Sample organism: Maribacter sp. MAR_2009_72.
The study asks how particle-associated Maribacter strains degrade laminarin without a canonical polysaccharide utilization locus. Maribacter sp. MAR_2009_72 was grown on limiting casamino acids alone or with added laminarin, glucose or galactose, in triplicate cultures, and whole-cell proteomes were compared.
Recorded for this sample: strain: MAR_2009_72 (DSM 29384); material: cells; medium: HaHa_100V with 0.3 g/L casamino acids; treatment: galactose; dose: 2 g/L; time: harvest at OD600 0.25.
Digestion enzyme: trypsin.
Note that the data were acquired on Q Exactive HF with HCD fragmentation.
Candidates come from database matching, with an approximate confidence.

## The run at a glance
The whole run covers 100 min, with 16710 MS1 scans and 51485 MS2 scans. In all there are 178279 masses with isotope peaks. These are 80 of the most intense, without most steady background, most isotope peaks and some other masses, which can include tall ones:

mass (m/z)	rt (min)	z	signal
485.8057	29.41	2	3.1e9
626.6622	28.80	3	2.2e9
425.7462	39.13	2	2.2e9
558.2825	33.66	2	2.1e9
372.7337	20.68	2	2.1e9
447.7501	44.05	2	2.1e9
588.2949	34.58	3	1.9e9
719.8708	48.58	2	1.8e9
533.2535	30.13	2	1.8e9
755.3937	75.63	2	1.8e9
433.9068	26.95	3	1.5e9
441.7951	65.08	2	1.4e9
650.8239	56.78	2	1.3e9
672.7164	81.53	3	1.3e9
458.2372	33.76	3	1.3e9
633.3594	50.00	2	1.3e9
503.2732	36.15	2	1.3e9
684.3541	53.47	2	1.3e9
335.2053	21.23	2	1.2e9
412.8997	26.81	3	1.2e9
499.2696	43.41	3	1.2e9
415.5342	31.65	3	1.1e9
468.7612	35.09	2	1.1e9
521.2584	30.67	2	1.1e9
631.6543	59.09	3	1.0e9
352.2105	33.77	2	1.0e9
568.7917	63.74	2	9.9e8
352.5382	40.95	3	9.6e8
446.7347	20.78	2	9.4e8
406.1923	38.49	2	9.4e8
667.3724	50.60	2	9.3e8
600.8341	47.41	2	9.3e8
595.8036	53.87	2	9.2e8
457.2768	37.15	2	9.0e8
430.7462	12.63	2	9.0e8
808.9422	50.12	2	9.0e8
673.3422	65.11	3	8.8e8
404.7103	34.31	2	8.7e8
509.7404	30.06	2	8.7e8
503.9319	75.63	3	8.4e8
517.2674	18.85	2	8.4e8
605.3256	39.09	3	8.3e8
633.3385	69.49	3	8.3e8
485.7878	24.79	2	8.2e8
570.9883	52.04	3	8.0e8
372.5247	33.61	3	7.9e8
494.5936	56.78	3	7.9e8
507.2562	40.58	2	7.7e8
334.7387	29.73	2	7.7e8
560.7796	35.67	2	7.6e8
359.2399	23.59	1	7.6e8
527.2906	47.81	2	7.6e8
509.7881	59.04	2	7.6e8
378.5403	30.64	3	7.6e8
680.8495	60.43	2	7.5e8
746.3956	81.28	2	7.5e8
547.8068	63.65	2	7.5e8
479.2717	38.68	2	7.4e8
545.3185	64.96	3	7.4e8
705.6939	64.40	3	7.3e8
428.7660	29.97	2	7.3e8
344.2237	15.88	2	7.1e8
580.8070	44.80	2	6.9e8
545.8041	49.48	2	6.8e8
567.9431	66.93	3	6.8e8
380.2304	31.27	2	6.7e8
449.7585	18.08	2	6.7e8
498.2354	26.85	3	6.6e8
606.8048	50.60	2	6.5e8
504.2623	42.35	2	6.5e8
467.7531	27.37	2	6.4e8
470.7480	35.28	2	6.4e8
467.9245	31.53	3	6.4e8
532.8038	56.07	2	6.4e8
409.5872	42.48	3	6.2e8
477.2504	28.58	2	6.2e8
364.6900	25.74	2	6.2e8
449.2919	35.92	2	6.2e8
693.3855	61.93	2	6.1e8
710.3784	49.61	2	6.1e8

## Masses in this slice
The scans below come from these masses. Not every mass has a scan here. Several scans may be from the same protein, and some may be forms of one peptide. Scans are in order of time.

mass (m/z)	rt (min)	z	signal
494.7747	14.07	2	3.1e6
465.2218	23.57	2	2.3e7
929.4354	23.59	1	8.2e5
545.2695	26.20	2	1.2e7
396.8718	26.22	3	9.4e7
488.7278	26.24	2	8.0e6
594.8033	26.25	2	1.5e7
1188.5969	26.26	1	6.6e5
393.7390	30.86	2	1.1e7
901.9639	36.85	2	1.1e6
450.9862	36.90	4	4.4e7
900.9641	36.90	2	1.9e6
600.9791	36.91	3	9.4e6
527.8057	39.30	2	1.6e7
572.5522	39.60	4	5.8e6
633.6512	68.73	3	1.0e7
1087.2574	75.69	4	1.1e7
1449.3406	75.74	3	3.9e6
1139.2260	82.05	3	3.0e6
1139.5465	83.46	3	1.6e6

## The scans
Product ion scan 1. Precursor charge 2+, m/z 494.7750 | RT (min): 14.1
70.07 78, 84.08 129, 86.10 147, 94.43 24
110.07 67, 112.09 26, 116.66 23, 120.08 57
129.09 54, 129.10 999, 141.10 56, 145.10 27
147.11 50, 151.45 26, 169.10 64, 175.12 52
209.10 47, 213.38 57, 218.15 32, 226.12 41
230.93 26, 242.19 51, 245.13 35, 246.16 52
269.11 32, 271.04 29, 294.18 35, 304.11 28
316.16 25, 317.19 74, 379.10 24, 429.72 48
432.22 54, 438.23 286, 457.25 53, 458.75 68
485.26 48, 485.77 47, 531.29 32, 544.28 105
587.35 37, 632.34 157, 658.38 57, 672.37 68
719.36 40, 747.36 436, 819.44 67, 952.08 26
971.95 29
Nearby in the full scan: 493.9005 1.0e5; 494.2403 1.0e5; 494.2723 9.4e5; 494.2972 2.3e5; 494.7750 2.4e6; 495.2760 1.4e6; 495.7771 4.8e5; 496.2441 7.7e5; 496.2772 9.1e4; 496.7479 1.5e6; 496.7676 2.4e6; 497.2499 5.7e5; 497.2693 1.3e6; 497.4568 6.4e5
Candidates:
1. IKDTVDAAR (0.99)
Interpreted peaks:
84.08: imm(K-NH3)
86.10: imm(L/I)
112.09: imm(R-NH3)
175.12: y1
242.19: b2
246.16: y2
317.19: y3
429.72: y8-NH3^2+
432.22: y4
438.23: y8^2+
485.77: precursor-H2O^2+
531.29: y5
632.34: y6
747.36: y7

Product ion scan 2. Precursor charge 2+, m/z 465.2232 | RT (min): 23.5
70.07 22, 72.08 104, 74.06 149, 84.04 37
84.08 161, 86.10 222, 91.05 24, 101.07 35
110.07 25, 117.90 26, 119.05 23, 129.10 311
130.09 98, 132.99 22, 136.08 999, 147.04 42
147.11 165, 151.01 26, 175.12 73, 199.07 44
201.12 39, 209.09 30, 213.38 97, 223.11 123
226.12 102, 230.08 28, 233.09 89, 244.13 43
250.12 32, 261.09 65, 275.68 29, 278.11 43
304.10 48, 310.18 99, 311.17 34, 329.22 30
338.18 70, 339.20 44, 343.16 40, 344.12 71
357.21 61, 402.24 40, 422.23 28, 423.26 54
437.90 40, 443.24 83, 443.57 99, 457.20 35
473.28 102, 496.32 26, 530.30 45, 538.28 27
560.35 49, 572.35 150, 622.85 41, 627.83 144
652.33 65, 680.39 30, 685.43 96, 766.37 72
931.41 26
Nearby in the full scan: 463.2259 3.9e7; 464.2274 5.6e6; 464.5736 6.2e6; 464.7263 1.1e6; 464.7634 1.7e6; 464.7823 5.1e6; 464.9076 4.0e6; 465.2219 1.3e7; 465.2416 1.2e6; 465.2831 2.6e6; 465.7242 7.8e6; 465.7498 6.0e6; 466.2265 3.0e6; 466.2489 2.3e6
Candidates:
1. YNNDIYK (0.99)
Interpreted peaks:
84.08: imm(K-NH3)
86.10: imm(L/I)
129.10: y1-H2O
130.09: y1-NH3
136.08: imm(Y)
147.11: y1
250.12: a2
261.09: b2-NH3
278.11: b2
310.18: y2
343.16: internal-NDI
344.12: internal-NND
423.26: y3
457.20: internal-NNDI
538.28: y4
652.33: y5
766.37: y6
Another precursor seems to contribute: DKLVGIQR [z=2] - y1 175.12, b2 244.13, b3 357.21, y4 473.28, y5 572.35, y6 685.43

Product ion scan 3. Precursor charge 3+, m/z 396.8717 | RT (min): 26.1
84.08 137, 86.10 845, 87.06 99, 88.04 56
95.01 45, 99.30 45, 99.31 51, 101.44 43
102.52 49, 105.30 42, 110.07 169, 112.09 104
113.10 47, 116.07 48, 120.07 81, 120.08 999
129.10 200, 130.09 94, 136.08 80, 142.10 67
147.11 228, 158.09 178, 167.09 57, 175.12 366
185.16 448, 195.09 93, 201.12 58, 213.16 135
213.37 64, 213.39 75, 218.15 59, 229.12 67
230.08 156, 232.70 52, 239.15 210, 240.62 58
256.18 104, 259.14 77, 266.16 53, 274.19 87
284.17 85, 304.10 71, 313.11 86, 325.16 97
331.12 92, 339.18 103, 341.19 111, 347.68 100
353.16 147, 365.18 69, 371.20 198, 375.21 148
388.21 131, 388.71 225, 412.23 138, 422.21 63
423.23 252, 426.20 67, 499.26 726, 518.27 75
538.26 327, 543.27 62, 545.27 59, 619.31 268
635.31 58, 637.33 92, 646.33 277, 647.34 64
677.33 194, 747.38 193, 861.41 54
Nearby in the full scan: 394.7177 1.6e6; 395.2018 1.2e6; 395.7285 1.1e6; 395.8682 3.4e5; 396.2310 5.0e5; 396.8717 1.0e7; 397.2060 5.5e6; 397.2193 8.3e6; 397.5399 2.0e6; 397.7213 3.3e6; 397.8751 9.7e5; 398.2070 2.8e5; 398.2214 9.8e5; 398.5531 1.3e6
Candidates:
1. VLDNTFSAGHK (0.99)
Interpreted peaks:
84.08: imm(K-NH3)
86.10: imm(L/I)
87.06: imm(N)
88.04: imm(D)
110.07: imm(H)
120.08: imm(F)
129.10: y1-H2O
130.09: y1-NH3
147.11: y1
167.09: internal-GH-CO
185.16: a2
195.09: internal-GH
201.12: internal-LD-CO
213.16: b2
229.12: internal-LD
230.08: internal-DN
266.16: y2-H2O
284.17: y2
313.11: internal-DNT-H2O
331.12: internal-DNT
341.19: y3
353.16: internal-SAGH
365.18: y7-H2O^2+
412.23: y4
422.21: y8-H2O^2+
499.26: y5
543.27: b5
545.27: y10^2+
646.33: y6
747.38: y7
861.41: y8

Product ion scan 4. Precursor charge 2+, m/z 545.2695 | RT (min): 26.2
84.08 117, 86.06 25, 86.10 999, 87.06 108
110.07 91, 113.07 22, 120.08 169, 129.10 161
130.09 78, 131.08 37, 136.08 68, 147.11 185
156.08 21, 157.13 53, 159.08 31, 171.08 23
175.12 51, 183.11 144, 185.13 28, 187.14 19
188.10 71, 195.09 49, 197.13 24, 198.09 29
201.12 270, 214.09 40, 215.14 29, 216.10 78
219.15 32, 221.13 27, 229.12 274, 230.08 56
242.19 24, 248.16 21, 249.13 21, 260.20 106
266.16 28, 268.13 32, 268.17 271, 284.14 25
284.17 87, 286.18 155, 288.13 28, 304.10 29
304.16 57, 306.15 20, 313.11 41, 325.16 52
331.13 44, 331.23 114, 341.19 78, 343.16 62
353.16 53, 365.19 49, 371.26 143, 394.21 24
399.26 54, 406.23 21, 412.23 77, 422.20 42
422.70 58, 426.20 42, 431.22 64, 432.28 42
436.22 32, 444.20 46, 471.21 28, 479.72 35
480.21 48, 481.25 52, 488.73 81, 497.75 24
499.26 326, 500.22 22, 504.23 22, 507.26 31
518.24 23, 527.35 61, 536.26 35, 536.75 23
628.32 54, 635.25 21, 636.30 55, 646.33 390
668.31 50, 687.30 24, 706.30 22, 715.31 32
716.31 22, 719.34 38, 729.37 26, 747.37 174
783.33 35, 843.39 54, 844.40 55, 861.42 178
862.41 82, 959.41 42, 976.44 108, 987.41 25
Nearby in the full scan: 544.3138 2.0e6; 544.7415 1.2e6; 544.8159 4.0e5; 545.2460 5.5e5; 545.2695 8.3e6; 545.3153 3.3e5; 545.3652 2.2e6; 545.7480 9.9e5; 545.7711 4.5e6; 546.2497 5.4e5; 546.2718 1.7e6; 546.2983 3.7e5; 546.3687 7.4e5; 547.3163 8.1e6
Against scan 3, the neutral mass is about 99.07 Da lighter. The two peak together, so the shorter may have broken off the longer in the ion source. The peaks in common include that scan's y1, y2, y3, y4, y5, y6, y7 and y8. Moved by the same mass: scan 3's b5 to 444.20 (b4 here).
Candidates:
1. LDNTFSAGHK (0.99)
Interpreted peaks:
84.08: imm(K-NH3)
86.10: imm(L/I)
87.06: imm(N)
110.07: imm(H)
120.08: imm(F)
129.10: y1-H2O
130.09: y1-NH3
131.08: internal-SA-CO
147.11: y1
159.08: internal-SA
188.10: internal-NT-CO
195.09: internal-GH
198.09: internal-NT-H2O
201.12: a2
216.10: internal-NT
221.13: internal-TF-CO
229.12: b2
230.08: internal-DN
249.13: internal-TF
266.16: y2-H2O
284.17: y2
313.11: internal-DNT-H2O
331.13: internal-DNT
341.19: y3
343.16: b3
353.16: internal-SAGH
365.19: y7-H2O^2+
412.23: y4
422.70: y8-NH3^2+
426.20: b4-H2O
431.22: y8^2+
444.20: b4
479.72: y9-H2O^2+
480.21: y9-NH3^2+
481.25: y5-H2O
488.73: y9^2+
499.26: y5
536.26: precursor-H2O^2+
536.75: precursor-NH3^2+
628.32: y6-H2O
646.33: y6
729.37: y7-H2O
747.37: y7
844.40: y8-NH3
861.42: y8
959.41: y9-NH3
976.44: y9

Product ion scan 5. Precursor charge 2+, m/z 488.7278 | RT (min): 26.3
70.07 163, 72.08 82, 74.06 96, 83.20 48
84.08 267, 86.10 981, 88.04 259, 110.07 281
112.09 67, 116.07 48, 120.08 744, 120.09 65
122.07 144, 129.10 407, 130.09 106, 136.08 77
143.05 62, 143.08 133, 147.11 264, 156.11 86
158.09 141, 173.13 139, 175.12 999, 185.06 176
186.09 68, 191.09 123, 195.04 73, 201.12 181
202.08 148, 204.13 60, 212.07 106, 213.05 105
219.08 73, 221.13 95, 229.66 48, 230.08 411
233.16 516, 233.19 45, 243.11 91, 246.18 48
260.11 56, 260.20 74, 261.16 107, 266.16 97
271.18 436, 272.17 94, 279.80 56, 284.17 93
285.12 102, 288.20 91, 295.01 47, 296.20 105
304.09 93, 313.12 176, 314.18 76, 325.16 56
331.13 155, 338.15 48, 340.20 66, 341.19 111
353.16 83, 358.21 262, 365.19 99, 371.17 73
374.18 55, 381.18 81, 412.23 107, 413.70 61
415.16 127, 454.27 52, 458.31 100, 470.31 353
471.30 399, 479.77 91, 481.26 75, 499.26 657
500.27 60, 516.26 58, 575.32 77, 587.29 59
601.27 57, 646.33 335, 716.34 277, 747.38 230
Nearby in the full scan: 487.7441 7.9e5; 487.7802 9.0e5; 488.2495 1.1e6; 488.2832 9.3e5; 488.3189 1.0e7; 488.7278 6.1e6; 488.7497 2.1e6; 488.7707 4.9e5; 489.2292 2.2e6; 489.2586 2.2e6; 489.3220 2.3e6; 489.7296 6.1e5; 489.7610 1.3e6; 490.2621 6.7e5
Relative to scan 4, this peptide measures about 113.08 Da lighter. Shared peaks include scan 4's y1, y2, y3, y4, y5, y6 and y7. Shifted by that mass: that scan's b3 to 230.08 (b2 here), b4 to 331.13 (b3 here).
Candidates:
1. DNTFSAGHK (0.99)
Interpreted peaks:
74.06: imm(T)
84.08: imm(K-NH3)
88.04: a1
110.07: imm(H)
120.08: imm(F)
129.10: y1-H2O
130.09: y1-NH3
147.11: y1
202.08: a2
212.07: b2-H2O
213.05: b2-NH3
230.08: b2
266.16: y2-H2O
284.17: y2
313.12: b3-H2O
331.13: b3
341.19: y3
365.19: y7-H2O^2+
412.23: y4
481.26: y5-H2O
499.26: y5
646.33: y6
747.38: y7

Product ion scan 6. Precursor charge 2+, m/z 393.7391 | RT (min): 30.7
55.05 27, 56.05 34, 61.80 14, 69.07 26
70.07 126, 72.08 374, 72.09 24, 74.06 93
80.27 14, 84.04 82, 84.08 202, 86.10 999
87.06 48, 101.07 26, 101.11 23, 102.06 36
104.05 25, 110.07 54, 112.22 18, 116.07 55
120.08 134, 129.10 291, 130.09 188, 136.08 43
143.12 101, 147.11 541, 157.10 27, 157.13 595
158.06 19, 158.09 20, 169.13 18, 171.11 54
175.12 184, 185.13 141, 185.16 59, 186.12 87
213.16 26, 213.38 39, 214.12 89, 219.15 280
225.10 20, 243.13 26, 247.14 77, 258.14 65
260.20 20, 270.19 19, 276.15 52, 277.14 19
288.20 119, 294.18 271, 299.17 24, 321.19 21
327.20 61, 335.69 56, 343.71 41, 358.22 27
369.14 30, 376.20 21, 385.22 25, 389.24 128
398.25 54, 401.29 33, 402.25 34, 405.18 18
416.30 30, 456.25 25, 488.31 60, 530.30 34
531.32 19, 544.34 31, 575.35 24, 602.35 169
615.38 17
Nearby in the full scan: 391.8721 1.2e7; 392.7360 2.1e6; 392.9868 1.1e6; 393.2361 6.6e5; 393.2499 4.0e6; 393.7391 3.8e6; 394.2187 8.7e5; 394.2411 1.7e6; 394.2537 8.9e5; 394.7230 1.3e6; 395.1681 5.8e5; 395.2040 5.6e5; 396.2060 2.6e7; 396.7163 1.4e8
Candidates:
1. ALNVLEK (0.75)
2. ALVNIEK (0.20)
Interpreted peaks (best match):
72.08: imm(V)
84.04: imm(E-H2O)
84.08: imm(K-NH3)
86.10: imm(L/I)
87.06: imm(N)
101.11: imm(K)
102.06: imm(E)
129.10: y1-H2O
130.09: y1-NH3
147.11: y1
157.13: a2
185.13: b2
185.16: internal-VL-CO
186.12: internal-NV-CO
213.16: internal-VL
214.12: internal-NV
243.13: internal-LE
258.14: y2-H2O
276.15: y2
299.17: b3
327.20: internal-LNV
358.22: y6^2+
389.24: y3
456.25: internal-NVLE
488.31: y4
602.35: y5

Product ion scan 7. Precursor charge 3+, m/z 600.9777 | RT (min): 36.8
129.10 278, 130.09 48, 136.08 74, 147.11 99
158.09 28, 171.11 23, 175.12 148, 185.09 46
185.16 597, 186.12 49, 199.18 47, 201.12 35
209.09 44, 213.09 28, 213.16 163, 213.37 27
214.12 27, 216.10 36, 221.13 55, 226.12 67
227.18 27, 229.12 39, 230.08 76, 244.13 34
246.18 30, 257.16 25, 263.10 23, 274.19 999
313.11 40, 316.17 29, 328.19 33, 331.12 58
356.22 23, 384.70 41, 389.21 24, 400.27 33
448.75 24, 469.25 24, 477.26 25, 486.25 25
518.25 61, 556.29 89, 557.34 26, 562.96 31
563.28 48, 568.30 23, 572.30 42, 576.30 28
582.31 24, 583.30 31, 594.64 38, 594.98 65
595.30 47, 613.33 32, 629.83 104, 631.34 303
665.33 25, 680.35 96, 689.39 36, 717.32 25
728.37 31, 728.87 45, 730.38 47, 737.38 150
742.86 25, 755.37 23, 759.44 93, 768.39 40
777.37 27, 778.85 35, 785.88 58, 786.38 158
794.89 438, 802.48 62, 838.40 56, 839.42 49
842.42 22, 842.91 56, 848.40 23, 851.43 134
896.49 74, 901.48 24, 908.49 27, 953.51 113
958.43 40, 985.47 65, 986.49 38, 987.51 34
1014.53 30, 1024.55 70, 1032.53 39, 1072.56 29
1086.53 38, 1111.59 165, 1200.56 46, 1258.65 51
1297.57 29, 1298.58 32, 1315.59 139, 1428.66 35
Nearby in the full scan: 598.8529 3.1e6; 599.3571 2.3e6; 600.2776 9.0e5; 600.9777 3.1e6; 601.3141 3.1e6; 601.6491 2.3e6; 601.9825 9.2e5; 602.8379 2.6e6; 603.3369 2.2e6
Compared with scan 3, the neutral mass is about 612.32 Da heavier. Shared peaks include that scan's b2. Moved by the same mass: scan 3's y1 to 759.44 (y6 here), y2 to 896.49 (y7 here), y3 to 953.51 (y8 here), y4 to 1024.55 (y9 here), y5 to 1111.59 (y10 here).
Candidates:
1. VLDNTFSAGHKIEDVR (0.99)
Interpreted peaks:
158.09: y1-NH3
175.12: y1
185.16: a2
201.12: internal-LD-CO
213.16: b2
216.10: internal-NT
229.12: internal-LD
230.08: internal-DN
257.16: y2-NH3
274.19: y2
313.11: internal-DNT-H2O
316.17: y5^2+
328.19: b3
331.12: internal-DNT
389.21: y3
448.75: y7^2+
477.26: y8^2+
486.25: internal-KIED
518.25: y4
556.29: y10^2+
594.98: precursor-H2O^3+
595.30: precursor-NH3^3+
613.33: y5-H2O
629.83: y11^2+
631.34: y5
680.35: y12^2+
728.37: y13-H2O^2+
728.87: y13-NH3^2+
737.38: y13^2+
755.37: b14-H2O^2+
759.44: y6
777.37: b7
785.88: y14-H2O^2+
786.38: y14-NH3^2+
794.89: y14^2+
842.42: y15-H2O^2+
842.91: y15-NH3^2+
848.40: b8
851.43: y15^2+
896.49: y7
953.51: y8
1024.55: y9
1111.59: y10
1258.65: y11

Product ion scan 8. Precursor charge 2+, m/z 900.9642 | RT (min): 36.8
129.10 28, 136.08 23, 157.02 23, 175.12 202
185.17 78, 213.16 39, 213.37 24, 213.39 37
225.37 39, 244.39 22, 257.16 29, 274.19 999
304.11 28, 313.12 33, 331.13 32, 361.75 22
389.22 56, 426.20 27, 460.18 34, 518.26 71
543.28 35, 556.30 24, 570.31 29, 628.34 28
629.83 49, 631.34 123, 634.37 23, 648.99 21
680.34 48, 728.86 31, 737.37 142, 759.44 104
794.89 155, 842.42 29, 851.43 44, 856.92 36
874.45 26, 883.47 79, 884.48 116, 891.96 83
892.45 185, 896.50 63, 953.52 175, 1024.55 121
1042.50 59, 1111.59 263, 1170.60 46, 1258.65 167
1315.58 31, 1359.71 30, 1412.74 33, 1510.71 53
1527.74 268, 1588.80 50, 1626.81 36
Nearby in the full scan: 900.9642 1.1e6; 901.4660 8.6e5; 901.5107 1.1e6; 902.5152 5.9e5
The same neutral mass as scan 7, in a different charge state and at about the same time. Recurring here: that scan's y10, y10^2+, y11, y11^2+, y12^2+, y13^2+, y14^2+ and y15^2+.
Candidates:
1. VLDNTFSAGHKIEDVR (0.99)
Interpreted peaks:
175.12: y1
185.17: a2
213.16: b2
257.16: y2-NH3
274.19: y2
313.12: internal-DNT-H2O
331.13: internal-DNT
389.22: y3
518.26: y4
543.28: b5
556.30: y10^2+
629.83: y11^2+
631.34: y5
680.34: y12^2+
728.86: y13-NH3^2+
737.37: y13^2+
759.44: y6
794.89: y14^2+
842.42: y15-H2O^2+
851.43: y15^2+
891.96: precursor-H2O^2+
892.45: precursor-NH3^2+
896.50: y7
953.52: y8
1024.55: y9
1042.50: b10
1111.59: y10
1170.60: b11
1258.65: y11
1359.71: y12
1412.74: b13
1510.71: b14-NH3
1527.74: b14
1588.80: y14
1626.81: b15

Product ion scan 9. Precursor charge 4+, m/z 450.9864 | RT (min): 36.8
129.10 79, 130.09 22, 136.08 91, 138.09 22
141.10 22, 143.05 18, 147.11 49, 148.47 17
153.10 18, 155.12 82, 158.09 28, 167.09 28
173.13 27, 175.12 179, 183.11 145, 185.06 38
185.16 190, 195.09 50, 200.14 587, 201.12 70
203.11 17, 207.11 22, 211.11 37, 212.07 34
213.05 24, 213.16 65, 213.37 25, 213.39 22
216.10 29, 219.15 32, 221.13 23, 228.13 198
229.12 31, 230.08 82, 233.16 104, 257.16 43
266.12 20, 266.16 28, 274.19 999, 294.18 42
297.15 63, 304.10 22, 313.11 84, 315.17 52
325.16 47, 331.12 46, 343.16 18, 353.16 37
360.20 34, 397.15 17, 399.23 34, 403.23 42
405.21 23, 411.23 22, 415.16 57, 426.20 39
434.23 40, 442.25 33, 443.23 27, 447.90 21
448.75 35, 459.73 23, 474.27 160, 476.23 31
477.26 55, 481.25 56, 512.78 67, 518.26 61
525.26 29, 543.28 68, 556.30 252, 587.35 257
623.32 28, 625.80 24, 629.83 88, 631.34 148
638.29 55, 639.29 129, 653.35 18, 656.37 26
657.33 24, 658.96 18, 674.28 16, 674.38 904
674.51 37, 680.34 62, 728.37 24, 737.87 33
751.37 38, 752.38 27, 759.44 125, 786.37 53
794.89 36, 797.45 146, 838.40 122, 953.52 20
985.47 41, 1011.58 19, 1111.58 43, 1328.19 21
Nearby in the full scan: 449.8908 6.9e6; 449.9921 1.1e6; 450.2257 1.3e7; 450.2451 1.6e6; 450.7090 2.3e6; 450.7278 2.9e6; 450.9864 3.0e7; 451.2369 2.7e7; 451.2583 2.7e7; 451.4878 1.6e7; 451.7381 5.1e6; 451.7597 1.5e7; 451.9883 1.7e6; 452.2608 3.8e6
The same neutral mass as scan 8, in a different charge state and at about the same time. Recurring here: scan 8's y5, y6, y8, y10, y10^2+, y11^2+, y12^2+ and y14^2+.
Candidates:
1. VLDNTFSAGHKIEDVR (0.99)
Interpreted peaks:
158.09: y1-NH3
175.12: y1
185.16: a2
213.16: b2
216.10: internal-SAG
257.16: y2-NH3
266.12: internal-AGH
274.19: y2
313.11: internal-DNT-H2O
331.12: internal-DNT
343.16: internal-LDN
353.16: internal-SAGH
448.75: y7^2+
477.26: y8^2+
512.78: y9^2+
518.26: y4
525.26: b5-H2O
543.28: b5
556.30: y10^2+
629.83: y11^2+
631.34: y5
680.34: y12^2+
728.37: y13-H2O^2+
759.44: y6
786.37: y14-NH3^2+
794.89: y14^2+
953.52: y8
1111.58: y10
Another precursor seems to contribute: NLSLAEVR [z=2] - b2 228.13, b3 315.17, y4 474.27, y5 587.35, y6 674.38

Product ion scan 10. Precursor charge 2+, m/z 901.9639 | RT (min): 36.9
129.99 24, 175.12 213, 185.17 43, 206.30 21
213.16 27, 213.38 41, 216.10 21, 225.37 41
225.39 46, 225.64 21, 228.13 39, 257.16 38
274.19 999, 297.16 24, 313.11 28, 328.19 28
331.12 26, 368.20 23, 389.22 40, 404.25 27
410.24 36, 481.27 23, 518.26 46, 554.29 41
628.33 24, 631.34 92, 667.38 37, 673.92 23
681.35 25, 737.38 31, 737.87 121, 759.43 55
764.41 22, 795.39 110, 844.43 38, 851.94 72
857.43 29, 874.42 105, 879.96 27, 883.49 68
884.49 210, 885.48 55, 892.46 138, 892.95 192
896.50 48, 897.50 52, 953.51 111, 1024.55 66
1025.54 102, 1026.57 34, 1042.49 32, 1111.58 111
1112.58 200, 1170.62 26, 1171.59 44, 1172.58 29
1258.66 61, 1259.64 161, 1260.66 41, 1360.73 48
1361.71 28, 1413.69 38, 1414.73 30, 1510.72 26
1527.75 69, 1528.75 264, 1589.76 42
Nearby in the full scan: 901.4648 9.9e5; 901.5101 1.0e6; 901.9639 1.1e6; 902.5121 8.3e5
Candidates:
1. VLDN[Deamidated]TFSAGHKIEDVR selected as M+1 (0.75)
2. VLDNTFSAGHKIEDVR selected as M+2 (0.10)
Interpreted peaks (best match):
175.12: y1
185.17: a2
213.16: b2
216.10: internal-SAG
257.16: y2-NH3
274.19: y2
328.19: b3
389.22: y3
518.26: y4
631.34: y5
737.87: y13^2+
759.43: y6
795.39: y14^2+
851.94: y15^2+
892.46: precursor-H2O^2+
892.95: precursor-NH3^2+
896.50: y7
897.50: y7 isotope
953.51: y8
1024.55: y9
1025.54: y9 isotope
1111.58: y10
1112.58: y10 isotope
1171.59: b11
1258.66: y11
1413.69: b13
1510.72: b14-H2O
1528.75: b14
1589.76: y14

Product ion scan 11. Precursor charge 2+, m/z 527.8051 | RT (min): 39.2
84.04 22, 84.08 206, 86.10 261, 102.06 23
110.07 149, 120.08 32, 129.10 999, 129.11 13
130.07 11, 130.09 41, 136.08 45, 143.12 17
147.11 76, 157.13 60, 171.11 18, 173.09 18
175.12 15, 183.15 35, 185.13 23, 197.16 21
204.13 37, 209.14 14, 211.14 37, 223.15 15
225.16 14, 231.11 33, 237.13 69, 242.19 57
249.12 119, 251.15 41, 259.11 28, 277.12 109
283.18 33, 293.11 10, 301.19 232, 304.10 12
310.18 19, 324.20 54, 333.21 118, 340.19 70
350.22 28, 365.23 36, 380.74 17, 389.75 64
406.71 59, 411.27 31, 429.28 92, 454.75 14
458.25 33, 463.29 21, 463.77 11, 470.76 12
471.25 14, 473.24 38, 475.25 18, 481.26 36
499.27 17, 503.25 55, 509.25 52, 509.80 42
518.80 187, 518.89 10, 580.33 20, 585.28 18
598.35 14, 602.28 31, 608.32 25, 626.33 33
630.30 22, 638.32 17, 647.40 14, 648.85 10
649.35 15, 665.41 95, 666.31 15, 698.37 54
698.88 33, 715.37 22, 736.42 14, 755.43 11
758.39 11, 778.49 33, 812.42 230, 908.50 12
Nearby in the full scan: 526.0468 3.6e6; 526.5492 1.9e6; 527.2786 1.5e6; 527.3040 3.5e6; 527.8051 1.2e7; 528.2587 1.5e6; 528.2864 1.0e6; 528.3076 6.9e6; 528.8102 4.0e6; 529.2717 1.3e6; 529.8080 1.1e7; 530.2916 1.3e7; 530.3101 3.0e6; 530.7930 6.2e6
Candidates:
1. EFLHVKPGK (0.99)
Interpreted peaks:
84.04: imm(E-H2O)
84.08: imm(K-NH3)
86.10: imm(L/I)
102.06: a1
110.07: imm(H)
120.08: imm(F)
129.10: y1-H2O
130.09: y1-NH3
147.11: y1
204.13: y2
249.12: a2
259.11: b2-H2O
277.12: b2
283.18: y3-H2O
301.19: y3
333.21: y6^2+
350.22: internal-LHV
365.23: internal-HVK
389.75: y7^2+
411.27: y4-H2O
429.28: y4
454.75: b8^2+
463.29: y8^2+
509.25: b4-H2O
518.80: precursor-H2O^2+
608.32: b5-H2O
626.33: b5
665.41: y6
736.42: b6-H2O
778.49: y7
908.50: b8

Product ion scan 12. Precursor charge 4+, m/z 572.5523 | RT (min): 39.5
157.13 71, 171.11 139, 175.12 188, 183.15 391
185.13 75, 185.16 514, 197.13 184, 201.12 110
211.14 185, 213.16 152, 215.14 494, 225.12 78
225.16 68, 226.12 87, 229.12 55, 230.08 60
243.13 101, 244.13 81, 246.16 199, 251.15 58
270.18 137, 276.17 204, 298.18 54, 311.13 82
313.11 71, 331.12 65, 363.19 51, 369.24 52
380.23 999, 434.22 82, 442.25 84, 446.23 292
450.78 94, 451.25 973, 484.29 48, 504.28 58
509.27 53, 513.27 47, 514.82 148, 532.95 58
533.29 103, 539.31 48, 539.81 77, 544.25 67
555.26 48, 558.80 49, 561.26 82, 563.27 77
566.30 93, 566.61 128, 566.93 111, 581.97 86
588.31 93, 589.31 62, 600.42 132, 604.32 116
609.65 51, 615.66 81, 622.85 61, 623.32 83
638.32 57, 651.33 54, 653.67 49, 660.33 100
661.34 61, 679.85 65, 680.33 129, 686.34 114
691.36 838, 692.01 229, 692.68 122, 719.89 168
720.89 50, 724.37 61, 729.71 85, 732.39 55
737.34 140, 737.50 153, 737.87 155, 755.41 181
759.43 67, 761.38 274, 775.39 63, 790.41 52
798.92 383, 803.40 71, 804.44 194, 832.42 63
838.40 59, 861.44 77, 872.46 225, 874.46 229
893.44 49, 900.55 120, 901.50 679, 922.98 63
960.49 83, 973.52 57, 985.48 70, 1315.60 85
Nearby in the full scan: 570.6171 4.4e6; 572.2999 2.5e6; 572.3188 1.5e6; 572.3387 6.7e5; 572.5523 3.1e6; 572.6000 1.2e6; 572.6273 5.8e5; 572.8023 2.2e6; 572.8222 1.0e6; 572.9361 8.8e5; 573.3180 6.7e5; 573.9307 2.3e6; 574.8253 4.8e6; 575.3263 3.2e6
Candidates:
1. VLDNTFSAGHKIEDVRVETR selected as M+1 (0.95)
Interpreted peaks:
175.12: y1
185.16: a2
213.16: b2
244.13: y4-NH3^2+
276.17: y2
313.11: internal-DNT-H2O
331.12: internal-DNT
380.23: y6^2+
484.29: internal-VRVE
504.28: y4
532.95: y14^3+
533.29: y14^3+ isotope
558.80: y9^2+
581.97: y15^3+
615.66: y16^3+
622.85: y10^2+
653.67: y17^3+
692.01: y18^3+
719.89: y12^2+
729.71: y19^3+
755.41: y13^2+
790.41: y14-NH3^2+
798.92: y14^2+
872.46: y15^2+
922.98: y16^2+

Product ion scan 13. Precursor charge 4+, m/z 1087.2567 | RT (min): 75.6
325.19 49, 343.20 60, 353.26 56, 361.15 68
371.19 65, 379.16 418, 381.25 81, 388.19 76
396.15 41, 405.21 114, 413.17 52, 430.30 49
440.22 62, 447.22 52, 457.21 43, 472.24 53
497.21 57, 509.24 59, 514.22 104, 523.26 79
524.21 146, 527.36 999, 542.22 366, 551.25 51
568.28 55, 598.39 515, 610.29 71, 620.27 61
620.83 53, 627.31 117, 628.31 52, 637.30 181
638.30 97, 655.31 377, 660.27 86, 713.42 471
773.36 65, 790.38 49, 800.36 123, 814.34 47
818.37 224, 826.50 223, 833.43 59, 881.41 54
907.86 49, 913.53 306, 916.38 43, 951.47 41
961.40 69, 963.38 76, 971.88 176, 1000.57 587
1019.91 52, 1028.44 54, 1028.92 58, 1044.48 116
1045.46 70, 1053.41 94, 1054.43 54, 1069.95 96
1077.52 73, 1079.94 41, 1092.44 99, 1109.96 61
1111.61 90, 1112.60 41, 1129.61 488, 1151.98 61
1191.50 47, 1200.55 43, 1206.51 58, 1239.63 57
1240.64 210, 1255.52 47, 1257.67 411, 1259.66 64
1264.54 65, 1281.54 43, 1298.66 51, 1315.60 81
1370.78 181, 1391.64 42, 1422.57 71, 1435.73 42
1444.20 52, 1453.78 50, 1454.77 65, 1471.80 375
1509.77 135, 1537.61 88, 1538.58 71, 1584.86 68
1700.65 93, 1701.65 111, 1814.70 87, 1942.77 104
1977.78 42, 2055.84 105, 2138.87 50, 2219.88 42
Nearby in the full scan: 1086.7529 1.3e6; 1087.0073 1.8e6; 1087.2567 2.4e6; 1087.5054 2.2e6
Candidates:
1. SYQYLYPEGETYHFMNTDDYNQITLQESSLDAPGLLK selected as M+2 (0.75)
2. SYQYLYPEGETYHFMN[Deamidated]TDDYNQITLQESSLDAPGLLK selected as M+1 (0.05)
3. SYQYLYPEGETYHFMNTDDYN[Deamidated]QITLQESSLDAPGLLK selected as M+1 (0.05)
Interpreted peaks (best match):
325.19: internal-QIT-H2O
343.20: internal-QIT
361.15: b3-H2O
371.19: internal-LQE
379.16: b3
381.25: internal-PGLL
405.21: internal-QYL
413.17: internal-PEGE
430.30: y4
440.22: internal-YLY
472.24: internal-TLQE
524.21: b4-H2O
527.36: y5
542.22: b4
568.28: internal-YQYL
598.39: y6
620.83: y12-NH3^2+
627.31: a5
637.30: b5-H2O
655.31: b5
713.42: y7
790.38: a6
800.36: b6-H2O
818.37: b6
826.50: y8
913.53: y9
1000.57: y10
1054.43: b17-NH3^2+
1111.61: y11-H2O
1129.61: y11
1240.64: y12-NH3
1257.67: y12
1453.78: y14-H2O
1454.77: y14-NH3
1471.80: y14

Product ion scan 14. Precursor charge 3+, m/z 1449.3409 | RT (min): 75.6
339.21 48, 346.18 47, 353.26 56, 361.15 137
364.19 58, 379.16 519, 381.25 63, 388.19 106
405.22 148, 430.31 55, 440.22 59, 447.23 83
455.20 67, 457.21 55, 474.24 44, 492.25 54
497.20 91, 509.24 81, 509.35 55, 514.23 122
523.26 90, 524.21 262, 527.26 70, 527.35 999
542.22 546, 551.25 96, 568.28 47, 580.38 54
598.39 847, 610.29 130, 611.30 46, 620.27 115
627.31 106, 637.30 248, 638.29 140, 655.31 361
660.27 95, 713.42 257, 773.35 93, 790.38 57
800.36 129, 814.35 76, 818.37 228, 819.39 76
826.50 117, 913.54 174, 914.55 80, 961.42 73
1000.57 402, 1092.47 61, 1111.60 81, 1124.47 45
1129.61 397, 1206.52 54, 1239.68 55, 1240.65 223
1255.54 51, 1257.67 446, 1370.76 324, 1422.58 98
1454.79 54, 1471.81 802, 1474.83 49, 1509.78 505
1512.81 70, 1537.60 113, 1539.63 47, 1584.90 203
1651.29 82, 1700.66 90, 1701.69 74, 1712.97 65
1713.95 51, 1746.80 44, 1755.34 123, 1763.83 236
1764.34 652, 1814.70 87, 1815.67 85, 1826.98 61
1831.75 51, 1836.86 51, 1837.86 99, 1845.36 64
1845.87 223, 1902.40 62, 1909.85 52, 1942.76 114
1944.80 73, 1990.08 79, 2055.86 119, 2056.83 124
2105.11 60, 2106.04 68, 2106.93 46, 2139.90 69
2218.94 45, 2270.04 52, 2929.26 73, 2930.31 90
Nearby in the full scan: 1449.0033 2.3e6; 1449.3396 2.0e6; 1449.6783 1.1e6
Candidates:
1. SYQYLYPEGETYHFMNTDDYNQITLQESSLDAPGLLK selected as M+2 (0.70)
2. SYQYLYPEGETYHFMN[Deamidated]TDDYNQITLQESSLDAPGLLK selected as M+1 (0.20)
Interpreted peaks (best match):
339.21: internal-APGL
361.15: b3-H2O
379.16: b3
381.25: internal-PGLL
405.22: internal-QYL
430.31: y4
440.22: internal-YLY
455.20: internal-YQY
514.23: a4
524.21: b4-H2O
527.35: y5
542.22: b4
568.28: internal-YQYL
598.39: y6
627.31: a5
637.30: b5-H2O
638.29: b5-NH3
655.31: b5
713.42: y7
790.38: a6
800.36: b6-H2O
818.37: b6
826.50: y8
913.54: y9
1000.57: y10
1111.60: y11-H2O
1129.61: y11
1240.65: y12-NH3
1257.67: y12
1370.76: y13
1471.81: y14
1584.90: y15
1763.83: y31^2+
1764.34: y31^2+ isotope
1826.98: y17
1836.86: y32-NH3^2+
1845.36: y32^2+
1845.87: y32^2+ isotope

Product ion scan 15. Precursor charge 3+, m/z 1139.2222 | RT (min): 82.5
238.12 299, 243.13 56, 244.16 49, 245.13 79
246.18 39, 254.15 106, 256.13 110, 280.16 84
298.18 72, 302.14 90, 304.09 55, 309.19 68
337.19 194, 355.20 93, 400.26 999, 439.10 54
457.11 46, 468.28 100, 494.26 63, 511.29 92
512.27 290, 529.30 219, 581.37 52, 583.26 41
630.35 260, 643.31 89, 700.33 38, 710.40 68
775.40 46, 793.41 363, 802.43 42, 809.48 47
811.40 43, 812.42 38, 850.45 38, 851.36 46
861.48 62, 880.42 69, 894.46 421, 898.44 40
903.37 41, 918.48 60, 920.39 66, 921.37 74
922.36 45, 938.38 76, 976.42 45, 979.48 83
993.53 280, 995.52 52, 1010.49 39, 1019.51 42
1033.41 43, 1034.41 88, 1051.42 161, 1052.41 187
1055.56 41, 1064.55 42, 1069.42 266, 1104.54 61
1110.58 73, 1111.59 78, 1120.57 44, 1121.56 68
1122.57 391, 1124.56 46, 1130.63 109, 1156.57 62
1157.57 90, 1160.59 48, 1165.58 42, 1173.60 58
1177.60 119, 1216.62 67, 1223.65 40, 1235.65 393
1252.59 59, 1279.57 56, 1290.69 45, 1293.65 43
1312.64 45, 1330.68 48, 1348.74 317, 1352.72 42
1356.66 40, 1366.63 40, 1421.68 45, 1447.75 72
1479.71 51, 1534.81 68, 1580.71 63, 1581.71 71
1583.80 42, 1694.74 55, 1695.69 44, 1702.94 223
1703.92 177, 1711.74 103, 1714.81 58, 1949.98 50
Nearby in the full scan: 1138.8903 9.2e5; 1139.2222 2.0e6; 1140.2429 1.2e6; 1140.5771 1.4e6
Candidates:
1. IMFNTEDSMPLSVDM[Oxidation]PASVVLEVTYTEPGVK (0.98)
Interpreted peaks:
238.12: internal-PAS-H2O
243.13: internal-LE
245.13: b2
246.18: y2
254.15: internal-PGV
256.13: internal-PAS
280.16: internal-PLS-H2O
298.18: internal-PLS
302.14: internal-SVD
355.20: internal-PASV
400.26: y4
511.29: y5-H2O
512.27: y5-NH3
529.30: y5
630.35: y6
775.40: y7-H2O
793.41: y7
851.36: b7
894.46: y8
918.48: y17^2+
920.39: b8-H2O
921.37: b8-NH3
938.38: b8
993.53: y9
1051.42: b9-H2O
1052.41: b9-NH3
1069.42: b9
1104.54: y10-H2O
1122.57: y10
1165.58: y22-NH3^2+
1235.65: y11
1279.57: b11
1580.71: b14
1581.71: b14 isotope

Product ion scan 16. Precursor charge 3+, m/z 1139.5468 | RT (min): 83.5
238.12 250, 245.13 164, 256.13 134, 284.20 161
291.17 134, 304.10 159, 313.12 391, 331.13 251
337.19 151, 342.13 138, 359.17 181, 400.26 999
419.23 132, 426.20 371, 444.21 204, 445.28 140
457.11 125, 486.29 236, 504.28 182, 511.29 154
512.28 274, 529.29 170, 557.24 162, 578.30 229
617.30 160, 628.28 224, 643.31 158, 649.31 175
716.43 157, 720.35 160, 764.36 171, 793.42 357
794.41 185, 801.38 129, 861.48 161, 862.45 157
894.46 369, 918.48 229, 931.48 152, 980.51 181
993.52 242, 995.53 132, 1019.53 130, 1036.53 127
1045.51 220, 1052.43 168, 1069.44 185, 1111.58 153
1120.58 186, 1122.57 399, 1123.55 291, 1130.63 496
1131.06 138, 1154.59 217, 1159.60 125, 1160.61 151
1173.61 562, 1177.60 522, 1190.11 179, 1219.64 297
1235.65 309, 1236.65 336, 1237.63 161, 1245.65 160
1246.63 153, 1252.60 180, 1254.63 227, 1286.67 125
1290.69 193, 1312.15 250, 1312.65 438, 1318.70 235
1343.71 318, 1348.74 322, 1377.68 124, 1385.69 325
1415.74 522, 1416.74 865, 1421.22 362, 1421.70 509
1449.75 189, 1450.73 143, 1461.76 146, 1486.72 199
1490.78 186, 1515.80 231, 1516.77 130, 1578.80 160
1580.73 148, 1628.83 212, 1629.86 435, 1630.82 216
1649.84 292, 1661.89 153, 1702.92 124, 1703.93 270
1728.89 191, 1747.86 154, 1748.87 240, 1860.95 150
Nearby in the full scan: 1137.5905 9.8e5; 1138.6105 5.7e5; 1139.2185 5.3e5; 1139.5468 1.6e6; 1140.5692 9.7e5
Candidates:
1. IMFNTEDSMPLSVDM[Oxidation]PASVVLEVTYTEPGVK selected as M+1 (0.85)
2. something else (0.15)
Interpreted peaks:
238.12: internal-PAS-H2O
245.13: b2
256.13: internal-PAS
400.26: y4
511.29: y5-H2O
512.28: y5-NH3
529.29: y5
793.42: y7
894.46: y8
918.48: y17^2+
993.52: y9
1069.44: b9
1122.57: y10
1235.65: y11
1236.65: y11 isotope
1416.74: y13-NH3
1580.73: b14

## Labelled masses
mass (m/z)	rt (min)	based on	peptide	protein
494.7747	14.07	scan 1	IKDTVDAAR	-
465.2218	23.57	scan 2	YNNDIYK	efp
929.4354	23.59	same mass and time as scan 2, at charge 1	YNNDIYK	efp
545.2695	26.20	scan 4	LDNTFSAGHK	efp
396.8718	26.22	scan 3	VLDNTFSAGHK	efp
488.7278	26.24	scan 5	DNTFSAGHK	efp
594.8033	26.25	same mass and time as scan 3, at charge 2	VLDNTFSAGHK	efp
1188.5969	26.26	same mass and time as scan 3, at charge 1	VLDNTFSAGHK	efp
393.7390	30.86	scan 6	ALNVLEK (uncertain)	-
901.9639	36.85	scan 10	VLDN[Deamidated]TFSAGHKIEDVR selected as M+1 (uncertain)	efp
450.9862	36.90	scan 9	VLDNTFSAGHKIEDVR	efp
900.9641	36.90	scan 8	VLDNTFSAGHKIEDVR	efp
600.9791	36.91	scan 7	VLDNTFSAGHKIEDVR	efp
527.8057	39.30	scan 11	EFLHVKPGK	efp
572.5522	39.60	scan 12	VLDNTFSAGHKIEDVRVETR selected as M+1	efp
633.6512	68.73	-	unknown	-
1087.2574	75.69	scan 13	SYQYLYPEGETYHFMNTDDYNQITLQESSLDAPGLLK selected as M+2 (uncertain)	a variant or close relative of efp
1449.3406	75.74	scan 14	SYQYLYPEGETYHFMNTDDYNQITLQESSLDAPGLLK selected as M+2 (uncertain)	a variant or close relative of efp
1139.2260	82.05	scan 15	IMFNTEDSMPLSVDM[Oxidation]PASVVLEVTYTEPGVK	a variant or close relative of efp
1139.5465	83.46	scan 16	IMFNTEDSMPLSVDM[Oxidation]PASVVLEVTYTEPGVK selected as M+1	a variant or close relative of efp

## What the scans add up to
- Scans 2, 3, 4, 5, 7, 8, 9, 10, 11, 12, 13, 14, 15 and 16: 9 peptides of Elongation factor P (efp, A0A223VAE0, Maribacter cobaltidurans) or of its close relatives.